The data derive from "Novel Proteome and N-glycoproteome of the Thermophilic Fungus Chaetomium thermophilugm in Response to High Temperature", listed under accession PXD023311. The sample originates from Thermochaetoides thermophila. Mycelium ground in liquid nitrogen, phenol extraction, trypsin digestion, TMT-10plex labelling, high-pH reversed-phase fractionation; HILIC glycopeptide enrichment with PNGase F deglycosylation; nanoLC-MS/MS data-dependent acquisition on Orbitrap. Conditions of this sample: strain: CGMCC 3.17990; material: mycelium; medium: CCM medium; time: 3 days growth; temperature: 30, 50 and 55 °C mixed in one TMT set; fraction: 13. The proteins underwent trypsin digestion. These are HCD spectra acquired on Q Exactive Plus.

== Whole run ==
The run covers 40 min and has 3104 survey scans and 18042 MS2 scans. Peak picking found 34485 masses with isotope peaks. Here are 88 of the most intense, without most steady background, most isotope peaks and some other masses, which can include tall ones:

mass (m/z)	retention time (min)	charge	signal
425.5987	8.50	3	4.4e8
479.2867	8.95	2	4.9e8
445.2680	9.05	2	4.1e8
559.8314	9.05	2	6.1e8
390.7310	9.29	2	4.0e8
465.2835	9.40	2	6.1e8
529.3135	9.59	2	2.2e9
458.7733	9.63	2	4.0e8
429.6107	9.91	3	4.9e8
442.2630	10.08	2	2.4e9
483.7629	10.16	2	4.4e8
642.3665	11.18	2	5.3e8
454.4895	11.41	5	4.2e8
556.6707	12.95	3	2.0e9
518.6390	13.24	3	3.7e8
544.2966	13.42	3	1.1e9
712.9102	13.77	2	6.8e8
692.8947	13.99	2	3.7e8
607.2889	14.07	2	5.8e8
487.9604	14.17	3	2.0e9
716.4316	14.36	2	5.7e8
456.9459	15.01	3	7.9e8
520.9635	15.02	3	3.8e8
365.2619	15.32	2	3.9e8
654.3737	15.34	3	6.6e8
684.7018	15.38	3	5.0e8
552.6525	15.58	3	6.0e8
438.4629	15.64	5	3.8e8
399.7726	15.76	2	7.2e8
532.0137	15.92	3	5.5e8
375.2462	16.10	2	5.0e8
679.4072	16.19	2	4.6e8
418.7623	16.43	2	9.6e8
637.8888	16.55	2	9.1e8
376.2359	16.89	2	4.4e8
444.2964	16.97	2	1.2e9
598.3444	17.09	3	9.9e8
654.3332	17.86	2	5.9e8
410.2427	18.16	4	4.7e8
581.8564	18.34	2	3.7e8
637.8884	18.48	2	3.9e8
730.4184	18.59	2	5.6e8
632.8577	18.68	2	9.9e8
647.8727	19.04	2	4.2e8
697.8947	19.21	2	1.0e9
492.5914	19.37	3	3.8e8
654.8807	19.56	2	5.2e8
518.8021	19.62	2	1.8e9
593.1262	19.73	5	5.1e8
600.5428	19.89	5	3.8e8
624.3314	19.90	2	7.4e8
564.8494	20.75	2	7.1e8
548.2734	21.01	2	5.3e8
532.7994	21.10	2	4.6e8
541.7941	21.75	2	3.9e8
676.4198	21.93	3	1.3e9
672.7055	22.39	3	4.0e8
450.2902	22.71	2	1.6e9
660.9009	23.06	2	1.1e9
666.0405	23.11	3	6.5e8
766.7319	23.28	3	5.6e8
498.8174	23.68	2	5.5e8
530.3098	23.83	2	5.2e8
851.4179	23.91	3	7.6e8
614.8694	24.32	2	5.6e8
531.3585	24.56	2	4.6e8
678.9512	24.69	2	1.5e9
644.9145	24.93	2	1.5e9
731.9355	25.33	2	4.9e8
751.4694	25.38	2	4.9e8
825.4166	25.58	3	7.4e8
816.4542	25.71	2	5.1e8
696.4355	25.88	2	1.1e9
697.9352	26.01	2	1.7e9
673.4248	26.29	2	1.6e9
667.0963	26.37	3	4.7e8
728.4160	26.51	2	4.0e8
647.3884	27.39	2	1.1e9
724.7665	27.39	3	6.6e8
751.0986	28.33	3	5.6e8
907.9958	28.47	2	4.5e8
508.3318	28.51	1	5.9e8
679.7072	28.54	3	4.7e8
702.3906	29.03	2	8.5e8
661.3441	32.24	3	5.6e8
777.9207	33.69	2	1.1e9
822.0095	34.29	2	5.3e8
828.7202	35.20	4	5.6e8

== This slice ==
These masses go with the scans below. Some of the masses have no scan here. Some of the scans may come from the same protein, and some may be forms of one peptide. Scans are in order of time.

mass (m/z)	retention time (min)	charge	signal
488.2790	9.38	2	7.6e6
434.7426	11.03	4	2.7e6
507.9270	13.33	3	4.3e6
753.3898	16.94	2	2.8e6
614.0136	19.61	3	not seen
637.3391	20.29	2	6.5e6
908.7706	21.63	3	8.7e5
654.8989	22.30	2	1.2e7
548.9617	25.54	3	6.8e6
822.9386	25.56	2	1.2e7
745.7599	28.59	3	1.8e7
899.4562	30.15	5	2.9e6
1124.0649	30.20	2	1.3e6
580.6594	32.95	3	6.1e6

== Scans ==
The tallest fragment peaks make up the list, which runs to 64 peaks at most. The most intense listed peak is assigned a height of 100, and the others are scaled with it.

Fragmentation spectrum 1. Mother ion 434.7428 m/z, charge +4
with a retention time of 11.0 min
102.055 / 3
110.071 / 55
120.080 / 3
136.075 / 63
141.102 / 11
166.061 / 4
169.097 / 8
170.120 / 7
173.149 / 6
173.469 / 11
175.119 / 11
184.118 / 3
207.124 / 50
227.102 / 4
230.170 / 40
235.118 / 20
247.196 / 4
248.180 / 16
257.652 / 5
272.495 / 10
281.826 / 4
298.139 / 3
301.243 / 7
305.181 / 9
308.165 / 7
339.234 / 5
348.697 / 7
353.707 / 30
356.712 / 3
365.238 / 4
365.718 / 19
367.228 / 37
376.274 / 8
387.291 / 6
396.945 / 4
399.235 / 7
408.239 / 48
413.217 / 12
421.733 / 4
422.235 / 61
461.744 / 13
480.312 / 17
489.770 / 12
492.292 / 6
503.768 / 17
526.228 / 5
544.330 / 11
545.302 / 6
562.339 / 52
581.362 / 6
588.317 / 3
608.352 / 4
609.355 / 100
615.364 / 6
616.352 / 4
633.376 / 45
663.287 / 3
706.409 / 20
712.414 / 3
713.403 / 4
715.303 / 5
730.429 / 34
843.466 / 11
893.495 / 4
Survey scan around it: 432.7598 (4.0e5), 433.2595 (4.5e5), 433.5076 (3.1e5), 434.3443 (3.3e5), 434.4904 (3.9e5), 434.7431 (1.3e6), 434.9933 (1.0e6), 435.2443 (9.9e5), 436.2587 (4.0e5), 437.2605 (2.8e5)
Best hit: unassigned

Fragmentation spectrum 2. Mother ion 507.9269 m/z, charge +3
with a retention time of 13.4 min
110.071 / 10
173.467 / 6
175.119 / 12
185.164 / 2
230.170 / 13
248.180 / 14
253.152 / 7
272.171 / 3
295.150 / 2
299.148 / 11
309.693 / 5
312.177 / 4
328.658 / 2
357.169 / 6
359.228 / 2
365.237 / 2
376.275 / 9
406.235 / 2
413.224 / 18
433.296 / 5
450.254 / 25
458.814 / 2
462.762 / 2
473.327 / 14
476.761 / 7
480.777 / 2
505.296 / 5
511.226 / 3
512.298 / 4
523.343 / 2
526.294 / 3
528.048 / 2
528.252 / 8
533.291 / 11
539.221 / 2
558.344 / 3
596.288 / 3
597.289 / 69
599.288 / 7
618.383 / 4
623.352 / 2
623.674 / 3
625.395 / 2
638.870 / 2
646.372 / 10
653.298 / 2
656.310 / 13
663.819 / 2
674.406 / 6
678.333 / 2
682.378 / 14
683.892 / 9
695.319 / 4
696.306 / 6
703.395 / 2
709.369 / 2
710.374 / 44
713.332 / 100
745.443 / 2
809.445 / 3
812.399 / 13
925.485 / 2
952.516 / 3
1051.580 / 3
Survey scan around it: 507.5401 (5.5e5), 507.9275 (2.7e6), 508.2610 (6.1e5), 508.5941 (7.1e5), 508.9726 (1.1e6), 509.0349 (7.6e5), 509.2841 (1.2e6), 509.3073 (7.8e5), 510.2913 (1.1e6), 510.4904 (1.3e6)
Best hit: [TMT6plex]-YGM[Oxidation]LVGGADTHR
Estimated confidence: 99%
Alternatives: none
From: Nicotinate-nucleotide pyrophosphorylase [carboxylating] (CTHT_0014810, G0S1U1, Chaetomium thermophilum)
Assignments: 110.071 H immonium; 175.119 y1; 230.170 intact tag; 295.150 y2-NH3; 312.177 y2; 328.658 y6²⁺; 357.169 y7²⁺; 365.237 a1; 413.224 y3; 450.254 b2; 511.226 y4-NH3; 528.252 y4; 533.291 b3-CH4SO; 597.289 b3; 599.288 y5; 646.372 b4-CH4SO; 656.310 y6; 682.378 a4; 695.319 y7-H2O; 696.306 y7-NH3; 710.374 b4; 713.332 y7; 745.443 b5-CH4SO; 809.445 b5; 812.399 y8; 925.485 y9

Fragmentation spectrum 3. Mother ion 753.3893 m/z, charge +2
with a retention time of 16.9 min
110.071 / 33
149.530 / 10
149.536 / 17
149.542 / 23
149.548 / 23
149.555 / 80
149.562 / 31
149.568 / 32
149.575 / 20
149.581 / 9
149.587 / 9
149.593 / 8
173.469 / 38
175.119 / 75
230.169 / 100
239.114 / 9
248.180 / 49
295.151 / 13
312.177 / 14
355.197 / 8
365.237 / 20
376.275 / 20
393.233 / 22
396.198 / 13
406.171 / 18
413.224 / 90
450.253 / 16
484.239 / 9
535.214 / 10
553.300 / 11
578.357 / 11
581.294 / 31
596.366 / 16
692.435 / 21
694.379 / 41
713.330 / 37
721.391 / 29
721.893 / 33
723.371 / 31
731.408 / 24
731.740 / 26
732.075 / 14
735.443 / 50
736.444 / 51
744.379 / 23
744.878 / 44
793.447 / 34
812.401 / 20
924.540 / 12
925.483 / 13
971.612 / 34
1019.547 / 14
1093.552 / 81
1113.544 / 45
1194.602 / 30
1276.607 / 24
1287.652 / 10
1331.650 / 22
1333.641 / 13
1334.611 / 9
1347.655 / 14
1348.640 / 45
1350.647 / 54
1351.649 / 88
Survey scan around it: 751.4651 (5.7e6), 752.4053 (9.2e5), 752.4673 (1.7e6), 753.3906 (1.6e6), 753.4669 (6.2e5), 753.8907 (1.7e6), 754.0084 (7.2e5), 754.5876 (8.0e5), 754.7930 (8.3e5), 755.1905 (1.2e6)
Compared with scan 2, the neutral mass is about 15.99 Da lighter. Recurring here: scan 2's b2, y1, y2, y3, y7, y8 and y9. Shifted by that mass: that scan's b3 to 581.294, b4 to 694.379, b5 to 793.447.
Best hit: [TMT6plex]-YGMLVGGADTHR
Estimated confidence: 99%
Alternatives: none
From: Nicotinate-nucleotide pyrophosphorylase [carboxylating] (CTHT_0014810, G0S1U1, Chaetomium thermophilum)
Assignments: 110.071 H immonium; 175.119 y1; 230.169 intact tag; 295.151 y2-NH3; 312.177 y2; 365.237 a1; 393.233 b1; 396.198 y3-NH3; 413.224 y3; 450.253 b2; 553.300 a3; 581.294 b3; 694.379 b4; 713.330 y7; 744.379 parent-H2O²⁺; 744.878 parent-NH3²⁺; 793.447 b5; 812.401 y8; 925.483 y9; 1093.552 b9; 1113.544 y11; 1194.602 b10; 1331.650 b11

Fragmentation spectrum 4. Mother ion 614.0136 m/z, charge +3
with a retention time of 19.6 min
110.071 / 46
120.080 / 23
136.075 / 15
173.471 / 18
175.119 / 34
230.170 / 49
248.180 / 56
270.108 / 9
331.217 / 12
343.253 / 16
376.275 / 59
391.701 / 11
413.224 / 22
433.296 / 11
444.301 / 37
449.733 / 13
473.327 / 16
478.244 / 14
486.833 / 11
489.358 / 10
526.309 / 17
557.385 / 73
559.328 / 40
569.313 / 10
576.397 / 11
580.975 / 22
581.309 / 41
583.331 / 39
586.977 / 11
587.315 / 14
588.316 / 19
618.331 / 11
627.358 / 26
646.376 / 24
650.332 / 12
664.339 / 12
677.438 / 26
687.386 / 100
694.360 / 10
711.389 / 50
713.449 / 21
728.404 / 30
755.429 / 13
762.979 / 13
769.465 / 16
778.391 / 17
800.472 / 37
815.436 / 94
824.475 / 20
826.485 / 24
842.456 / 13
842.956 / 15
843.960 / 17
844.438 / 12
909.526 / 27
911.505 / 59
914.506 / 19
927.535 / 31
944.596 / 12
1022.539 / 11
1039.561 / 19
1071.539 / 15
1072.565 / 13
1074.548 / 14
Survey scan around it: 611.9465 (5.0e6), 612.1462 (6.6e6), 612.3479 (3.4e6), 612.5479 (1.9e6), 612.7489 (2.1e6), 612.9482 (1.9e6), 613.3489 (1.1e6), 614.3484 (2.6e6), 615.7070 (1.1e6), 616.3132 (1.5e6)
Best hit: [TMT6plex]-ITN[Deamidated]QLQSLQGLHTR at M+1
Estimated confidence: 90%
Alternatives: none
From: 26S proteasome regulatory subunit-like protein (CTHT_0005020, G0RY12, Chaetomium thermophilum)
Assignments: 110.071 H immonium; 175.119 y1; 230.170 intact tag; 343.253 b1; 413.224 y3; 444.301 b2; 526.309 y4; 559.328 b3; 583.331 y5; 687.386 b4; 694.360 y6-NH3; 711.389 y6; 800.472 b5; 824.475 y7; 911.505 y8; 1022.539 y9-NH3; 1039.561 y9

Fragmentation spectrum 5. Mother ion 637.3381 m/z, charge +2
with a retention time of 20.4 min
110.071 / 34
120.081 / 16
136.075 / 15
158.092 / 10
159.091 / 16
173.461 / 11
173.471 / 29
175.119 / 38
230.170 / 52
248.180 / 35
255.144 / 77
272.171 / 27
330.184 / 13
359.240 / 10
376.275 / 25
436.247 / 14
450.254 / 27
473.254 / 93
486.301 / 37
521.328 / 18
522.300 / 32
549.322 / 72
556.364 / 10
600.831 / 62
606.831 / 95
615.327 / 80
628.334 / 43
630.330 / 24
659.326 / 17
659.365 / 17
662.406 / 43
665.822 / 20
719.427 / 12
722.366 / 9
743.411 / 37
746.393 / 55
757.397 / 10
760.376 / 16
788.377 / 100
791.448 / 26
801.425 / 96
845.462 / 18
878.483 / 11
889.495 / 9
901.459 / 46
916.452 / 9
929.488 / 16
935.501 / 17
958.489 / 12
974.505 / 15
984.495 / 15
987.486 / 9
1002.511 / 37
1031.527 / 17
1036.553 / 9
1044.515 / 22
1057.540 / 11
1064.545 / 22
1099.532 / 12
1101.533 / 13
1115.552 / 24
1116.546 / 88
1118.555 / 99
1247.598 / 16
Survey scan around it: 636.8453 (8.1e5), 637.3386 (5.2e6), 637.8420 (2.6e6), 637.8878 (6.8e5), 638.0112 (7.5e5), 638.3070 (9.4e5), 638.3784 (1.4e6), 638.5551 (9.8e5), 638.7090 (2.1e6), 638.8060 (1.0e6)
Best hit: [TMT6plex]-GADWELTPR
Estimated confidence: 99%
Alternatives: none
From: Trehalose-6-phosphate synthase-like protein (CTHT_0049680, G0SBC0, Chaetomium thermophilum)
Assignments: 158.092 y1-NH3; 159.091 W immonium; 175.119 y1; 230.170 intact tag; 255.144 y2-NH3; 272.171 y2; 473.254 b3; 486.301 y4; 628.334 parent-H2O²⁺; 760.376 a5; 788.377 b5; 801.425 y6; 901.459 b6; 916.452 y7; 974.505 a7; 984.495 b7-H2O; 987.486 y8; 1002.511 b7

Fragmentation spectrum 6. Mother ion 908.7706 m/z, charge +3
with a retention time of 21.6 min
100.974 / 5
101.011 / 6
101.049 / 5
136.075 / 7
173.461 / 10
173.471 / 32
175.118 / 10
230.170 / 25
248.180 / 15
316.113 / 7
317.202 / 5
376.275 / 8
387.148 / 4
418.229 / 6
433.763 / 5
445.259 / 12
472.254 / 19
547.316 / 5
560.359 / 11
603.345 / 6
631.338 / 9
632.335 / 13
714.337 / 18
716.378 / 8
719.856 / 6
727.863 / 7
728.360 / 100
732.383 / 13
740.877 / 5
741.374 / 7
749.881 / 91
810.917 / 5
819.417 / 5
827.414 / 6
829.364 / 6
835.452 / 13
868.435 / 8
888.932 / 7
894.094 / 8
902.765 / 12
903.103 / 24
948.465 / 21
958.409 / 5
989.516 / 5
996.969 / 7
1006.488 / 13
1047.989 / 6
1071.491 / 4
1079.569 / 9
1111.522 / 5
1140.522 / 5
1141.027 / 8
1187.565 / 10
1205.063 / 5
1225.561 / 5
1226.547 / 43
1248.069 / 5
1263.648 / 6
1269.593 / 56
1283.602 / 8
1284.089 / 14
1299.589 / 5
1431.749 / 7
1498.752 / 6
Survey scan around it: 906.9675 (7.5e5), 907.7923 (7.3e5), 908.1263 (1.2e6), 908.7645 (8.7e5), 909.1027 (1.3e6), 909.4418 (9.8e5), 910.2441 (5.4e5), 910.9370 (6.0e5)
Best hit: no confident match

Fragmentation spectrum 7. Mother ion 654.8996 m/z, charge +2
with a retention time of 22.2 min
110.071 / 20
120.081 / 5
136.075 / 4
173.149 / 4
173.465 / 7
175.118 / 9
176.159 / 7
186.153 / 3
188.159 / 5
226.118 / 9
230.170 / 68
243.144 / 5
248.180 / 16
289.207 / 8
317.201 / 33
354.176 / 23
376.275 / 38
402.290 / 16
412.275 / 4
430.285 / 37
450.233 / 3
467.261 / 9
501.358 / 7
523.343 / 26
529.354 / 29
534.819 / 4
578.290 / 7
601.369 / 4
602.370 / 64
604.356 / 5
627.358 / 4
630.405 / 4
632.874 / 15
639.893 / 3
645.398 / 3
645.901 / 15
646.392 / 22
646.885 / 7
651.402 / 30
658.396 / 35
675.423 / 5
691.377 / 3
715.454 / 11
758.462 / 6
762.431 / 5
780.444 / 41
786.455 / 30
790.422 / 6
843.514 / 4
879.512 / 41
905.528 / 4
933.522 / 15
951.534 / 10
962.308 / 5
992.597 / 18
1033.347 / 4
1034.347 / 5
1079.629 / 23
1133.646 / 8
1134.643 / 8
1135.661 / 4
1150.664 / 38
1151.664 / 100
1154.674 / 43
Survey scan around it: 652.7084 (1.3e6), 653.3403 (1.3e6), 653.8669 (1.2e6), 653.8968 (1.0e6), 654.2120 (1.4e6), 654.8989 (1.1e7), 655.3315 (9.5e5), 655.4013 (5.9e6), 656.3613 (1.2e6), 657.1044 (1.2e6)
Best hit: [TMT6plex]-SIVEQFK[TMT6plex]
Estimated confidence: 99%
Alternatives: none
From: Putative GTP-binding protein (CTHT_0024120, G0S5A5, Chaetomium thermophilum)
Assignments: 120.081 F immonium; 230.170 intact tag; 289.207 a1; 317.201 b1; 376.275 y1; 402.290 a2; 412.275 b2-H2O; 430.285 b2; 501.358 a3; 523.343 y2; 529.354 b3; 630.405 a4; 651.402 y3; 658.396 b4; 758.462 a5; 762.431 y4-H2O; 780.444 y4; 786.455 b5; 879.512 y5; 905.528 a6; 933.522 b6; 992.597 y6

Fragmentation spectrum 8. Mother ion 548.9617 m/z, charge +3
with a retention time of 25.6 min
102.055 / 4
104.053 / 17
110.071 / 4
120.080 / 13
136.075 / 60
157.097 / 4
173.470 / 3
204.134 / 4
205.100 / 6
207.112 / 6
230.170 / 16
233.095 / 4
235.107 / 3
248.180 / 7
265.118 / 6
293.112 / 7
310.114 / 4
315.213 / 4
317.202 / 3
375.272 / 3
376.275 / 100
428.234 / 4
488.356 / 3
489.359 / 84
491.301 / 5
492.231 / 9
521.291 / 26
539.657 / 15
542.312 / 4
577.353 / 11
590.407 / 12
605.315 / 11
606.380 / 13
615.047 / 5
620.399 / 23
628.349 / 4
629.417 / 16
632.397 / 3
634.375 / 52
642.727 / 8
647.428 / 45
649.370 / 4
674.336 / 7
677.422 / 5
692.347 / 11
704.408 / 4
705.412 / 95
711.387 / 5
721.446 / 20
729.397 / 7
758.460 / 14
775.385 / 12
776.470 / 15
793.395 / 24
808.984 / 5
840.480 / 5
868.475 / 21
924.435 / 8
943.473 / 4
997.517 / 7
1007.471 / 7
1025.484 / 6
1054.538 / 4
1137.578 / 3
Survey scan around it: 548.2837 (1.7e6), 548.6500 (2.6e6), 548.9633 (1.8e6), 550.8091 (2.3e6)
Best hit: [TMT6plex]-M[Oxidation]DLSTMTMLK[TMT6plex]
Estimated confidence: 99%
Alternatives: none
From: Nicotinate-nucleotide pyrophosphorylase [carboxylating] (CTHT_0014810, G0S1U1, Chaetomium thermophilum)
Assignments: 104.053 M immonium; 230.170 intact tag; 376.275 y1; 428.234 b2-CH4SO; 489.359 y2; 492.231 b2; 605.315 b3; 620.399 y3; 628.349 b4-CH4SO; 674.336 b4-H2O; 692.347 b4; 721.446 y4; 729.397 b5-CH4SO; 775.385 b5-H2O; 793.395 b5; 924.435 b6; 1007.471 b7-H2O; 1025.484 b7
Likely co-fragmented peptide: [TMT6plex]-SFGIAYEGTLK[TMT6plex]/3 at m/z 548.65, with 521.291 b3; 590.407 y3; 634.375 b4; 647.428 y4; 705.412 b5; 776.470 y5; 868.475 b6; 997.517 b7; 1054.538 b8

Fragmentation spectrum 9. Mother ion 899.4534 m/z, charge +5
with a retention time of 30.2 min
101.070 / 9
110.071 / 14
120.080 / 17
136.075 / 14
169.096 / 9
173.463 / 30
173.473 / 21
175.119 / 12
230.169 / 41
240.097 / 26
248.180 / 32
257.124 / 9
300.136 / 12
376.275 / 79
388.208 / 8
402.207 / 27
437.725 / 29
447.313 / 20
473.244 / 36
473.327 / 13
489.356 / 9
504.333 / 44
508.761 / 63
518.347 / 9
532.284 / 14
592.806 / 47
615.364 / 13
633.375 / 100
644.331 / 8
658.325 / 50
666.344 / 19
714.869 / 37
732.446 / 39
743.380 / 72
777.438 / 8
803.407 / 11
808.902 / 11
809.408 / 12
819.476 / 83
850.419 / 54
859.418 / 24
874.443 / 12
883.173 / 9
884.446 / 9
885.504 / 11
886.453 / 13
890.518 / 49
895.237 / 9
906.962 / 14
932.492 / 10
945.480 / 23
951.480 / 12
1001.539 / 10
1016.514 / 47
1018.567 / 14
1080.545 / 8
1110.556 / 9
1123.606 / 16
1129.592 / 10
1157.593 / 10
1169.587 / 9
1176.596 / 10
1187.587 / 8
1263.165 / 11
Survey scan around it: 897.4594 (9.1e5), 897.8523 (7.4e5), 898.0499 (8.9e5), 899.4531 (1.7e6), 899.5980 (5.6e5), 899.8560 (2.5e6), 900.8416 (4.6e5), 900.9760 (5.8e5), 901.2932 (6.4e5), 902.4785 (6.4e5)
Best hit: [TMT6plex]-C[Carbamidomethyl]YLHAAAPAMLGMTLAAANRPITNFSDEEQQASVEQK[TMT6plex] at M+1
Estimated confidence: 90%
Alternatives: [TMT6plex]-C[Carbamidomethyl]YLHAAAPAMLGMTLAAANRPITN[Deamidated]FSDEEQQASVEQK[TMT6plex] (confidence 5%)
From: Probable aspartate--tRNA ligase, cytoplasmic (CTHT_0014660, G0S1S7, Chaetomium thermophilum)
Assignments, assuming the first: 101.070 Q immonium; 110.071 H immonium; 120.080 F immonium; 136.075 Y immonium; 169.096 int(AP); 230.169 intact tag; 257.124 int(QQ); 300.136 int(PAM); 376.275 y1; 402.207 b4²⁺; 437.725 b5²⁺; 473.244 b6²⁺; 504.333 y2; 508.761 b7²⁺; 592.806 b9²⁺; 615.364 y3-H2O; 633.375 y3; 658.325 b10²⁺; 666.344 b3; 714.869 b11²⁺; 732.446 y4; 743.380 b12²⁺; 803.407 b4; 808.902 b13²⁺; 809.408 b13²⁺ iso1; 819.476 y5; 850.419 b14-H2O²⁺; 859.418 b14²⁺; 874.443 b5; 890.518 y6; 906.962 b15-H2O²⁺; 945.480 b6; 951.480 b16²⁺; 1001.539 y7-NH3; 1016.514 b7; 1018.567 y7; 1129.592 y8-NH3; 1157.593 b20²⁺

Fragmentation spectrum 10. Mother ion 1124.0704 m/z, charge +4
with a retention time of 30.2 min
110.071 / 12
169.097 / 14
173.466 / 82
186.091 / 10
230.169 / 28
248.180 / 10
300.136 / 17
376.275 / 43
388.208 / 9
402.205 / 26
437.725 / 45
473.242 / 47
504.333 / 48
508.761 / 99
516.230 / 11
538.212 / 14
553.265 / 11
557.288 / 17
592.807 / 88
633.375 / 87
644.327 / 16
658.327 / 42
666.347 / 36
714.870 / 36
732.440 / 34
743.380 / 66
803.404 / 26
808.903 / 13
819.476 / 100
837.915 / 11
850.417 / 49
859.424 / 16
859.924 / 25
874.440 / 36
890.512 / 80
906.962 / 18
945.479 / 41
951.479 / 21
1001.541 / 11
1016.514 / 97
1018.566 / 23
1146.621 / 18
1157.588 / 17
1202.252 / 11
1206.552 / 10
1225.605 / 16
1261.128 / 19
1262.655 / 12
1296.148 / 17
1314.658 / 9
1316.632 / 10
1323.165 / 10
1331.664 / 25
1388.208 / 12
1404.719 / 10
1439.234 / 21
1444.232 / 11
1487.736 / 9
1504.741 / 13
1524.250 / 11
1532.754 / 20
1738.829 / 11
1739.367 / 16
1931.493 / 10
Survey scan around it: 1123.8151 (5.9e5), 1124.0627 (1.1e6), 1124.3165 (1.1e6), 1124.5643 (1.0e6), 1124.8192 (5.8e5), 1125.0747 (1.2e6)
Best hit: [TMT6plex]-C[Carbamidomethyl]YLHAAAPAMLGMTLAAANRPITNFSDEEQQASVEQK[TMT6plex] at M+1
Estimated confidence: 98%
Alternatives: none
From: Probable aspartate--tRNA ligase, cytoplasmic (CTHT_0014660, G0S1S7, Chaetomium thermophilum)
Assignments: 110.071 H immonium; 169.097 int(AP); 230.169 intact tag; 300.136 int(PAM); 376.275 y1; 402.205 b4²⁺; 437.725 b5²⁺; 473.242 b6²⁺; 504.333 y2; 508.761 b7²⁺; 553.265 b2; 557.288 b8²⁺; 592.807 b9²⁺; 633.375 y3; 658.327 b10²⁺; 666.347 b3; 714.870 b11²⁺; 732.440 y4; 743.380 b12²⁺; 803.404 b4; 808.903 b13²⁺; 819.476 y5; 850.417 b14-H2O²⁺; 859.424 b14²⁺; 859.924 b14²⁺ iso1; 874.440 b5; 890.512 y6; 906.962 b15-H2O²⁺; 945.479 b6; 951.479 b16²⁺; 1001.541 y7-NH3; 1016.514 b7; 1018.566 y7; 1146.621 y8; 1157.588 b20²⁺; 1262.655 b22²⁺; 1296.148 y21²⁺; 1323.165 y22-NH3²⁺; 1331.664 y22²⁺; 1388.208 y23²⁺; 1404.719 y10; 1524.250 y26-NH3²⁺; 1532.754 y26²⁺

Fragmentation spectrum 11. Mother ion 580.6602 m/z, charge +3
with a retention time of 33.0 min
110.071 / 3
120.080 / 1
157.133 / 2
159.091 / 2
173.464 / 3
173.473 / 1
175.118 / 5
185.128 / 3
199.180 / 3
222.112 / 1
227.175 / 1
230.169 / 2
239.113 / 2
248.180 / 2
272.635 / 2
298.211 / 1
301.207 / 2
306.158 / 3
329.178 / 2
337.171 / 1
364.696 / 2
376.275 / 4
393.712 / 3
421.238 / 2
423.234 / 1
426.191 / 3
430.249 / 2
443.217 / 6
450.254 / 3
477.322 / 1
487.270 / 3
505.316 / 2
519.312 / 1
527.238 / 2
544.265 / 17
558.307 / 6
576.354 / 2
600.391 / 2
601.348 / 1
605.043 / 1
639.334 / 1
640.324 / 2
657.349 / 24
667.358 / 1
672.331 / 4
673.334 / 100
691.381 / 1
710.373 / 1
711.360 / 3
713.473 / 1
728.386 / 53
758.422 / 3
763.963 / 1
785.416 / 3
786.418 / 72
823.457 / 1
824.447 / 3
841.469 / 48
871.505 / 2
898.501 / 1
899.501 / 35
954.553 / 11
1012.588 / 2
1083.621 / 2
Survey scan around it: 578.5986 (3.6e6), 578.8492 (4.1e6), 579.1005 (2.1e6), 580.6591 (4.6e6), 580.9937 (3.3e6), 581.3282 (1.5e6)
Best hit: [TMT6plex]-AEGADIIIALTHMR
Estimated confidence: 99%
Alternatives: none
From: 5'-Nucleotidase C-terminal domain-containing protein (CTHT_0064850, G0SG31, Chaetomium thermophilum)
Assignments: 110.071 H immonium; 157.133 int(IA-CO); 175.118 y1; 185.128 int(IA); 199.180 int(II-CO); 222.112 y3²⁺; 227.175 int(II); 230.169 intact tag; 239.113 int(TH); 272.635 y4²⁺; 298.211 int(IIA); 301.207 b1; 306.158 y2; 329.178 y5²⁺; 364.696 y6²⁺; 421.238 y7²⁺; 423.234 int(ALTH); 426.191 y3-NH3; 430.249 b2; 443.217 y3; 487.270 b3; 527.238 y4-NH3; 544.265 y4; 558.307 b4; 639.334 y5-H2O; 640.324 y5-NH3; 657.349 y5; 673.334 b5; 710.373 y6-H2O; 711.360 y6-NH3; 728.386 y6; 758.422 a6; 786.418 b6; 823.457 y7-H2O; 824.447 y7-NH3; 841.469 y7; 871.505 a7; 899.501 b7; 954.553 y8; 1012.588 b8; 1083.621 b9

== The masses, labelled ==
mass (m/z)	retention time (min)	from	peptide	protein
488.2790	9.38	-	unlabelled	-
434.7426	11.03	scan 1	unlabelled	-
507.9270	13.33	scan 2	[TMT6plex]-YGM[Oxidation]LVGGADTHR	Nicotinate-nucleotide pyrophosphorylase [carboxylating] (G0S1U1)
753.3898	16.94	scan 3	[TMT6plex]-YGMLVGGADTHR	Nicotinate-nucleotide pyrophosphorylase [carboxylating] (G0S1U1)
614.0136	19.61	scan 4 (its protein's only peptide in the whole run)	[TMT6plex]-ITN[Deamidated]QLQSLQGLHTR at M+1	26S proteasome regulatory subunit-like protein (G0RY12) (rests on one peptide)
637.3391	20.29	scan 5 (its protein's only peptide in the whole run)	[TMT6plex]-GADWELTPR	Trehalose-6-phosphate synthase-like protein (G0SBC0) (rests on one peptide)
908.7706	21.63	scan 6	unlabelled	-
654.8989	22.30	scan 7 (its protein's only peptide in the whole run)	[TMT6plex]-SIVEQFK[TMT6plex]	Putative GTP-binding protein (G0S5A5) (rests on one peptide)
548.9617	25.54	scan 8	[TMT6plex]-M[Oxidation]DLSTMTMLK[TMT6plex]	Nicotinate-nucleotide pyrophosphorylase [carboxylating] (G0S1U1)
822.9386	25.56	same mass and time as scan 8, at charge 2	[TMT6plex]-M[Oxidation]DLSTMTMLK[TMT6plex]	Nicotinate-nucleotide pyrophosphorylase [carboxylating] (G0S1U1)
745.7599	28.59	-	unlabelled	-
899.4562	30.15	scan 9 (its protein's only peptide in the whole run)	[TMT6plex]-C[Carbamidomethyl]YLHAAAPAMLGMTLAAANRPITNFSDEEQQASVEQK[TMT6plex] at M+1	Probable aspartate--tRNA ligase, cytoplasmic (G0S1S7) (rests on one peptide)
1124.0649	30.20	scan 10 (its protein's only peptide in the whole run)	[TMT6plex]-C[Carbamidomethyl]YLHAAAPAMLGMTLAAANRPITNFSDEEQQASVEQK[TMT6plex] at M+1	Probable aspartate--tRNA ligase, cytoplasmic (G0S1S7) (rests on one peptide)
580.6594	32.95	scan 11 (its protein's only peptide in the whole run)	[TMT6plex]-AEGADIIIALTHMR	5'-Nucleotidase C-terminal domain-containing protein (G0SG31) (rests on one peptide)

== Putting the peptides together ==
- Scans 2, 3 and 8: 2 peptides of Nicotinate-nucleotide pyrophosphorylase [carboxylating] (CTHT_0014810, G0S1U1, Chaetomium thermophilum). These scans cover residues 1045-1066 of its 1194 residues.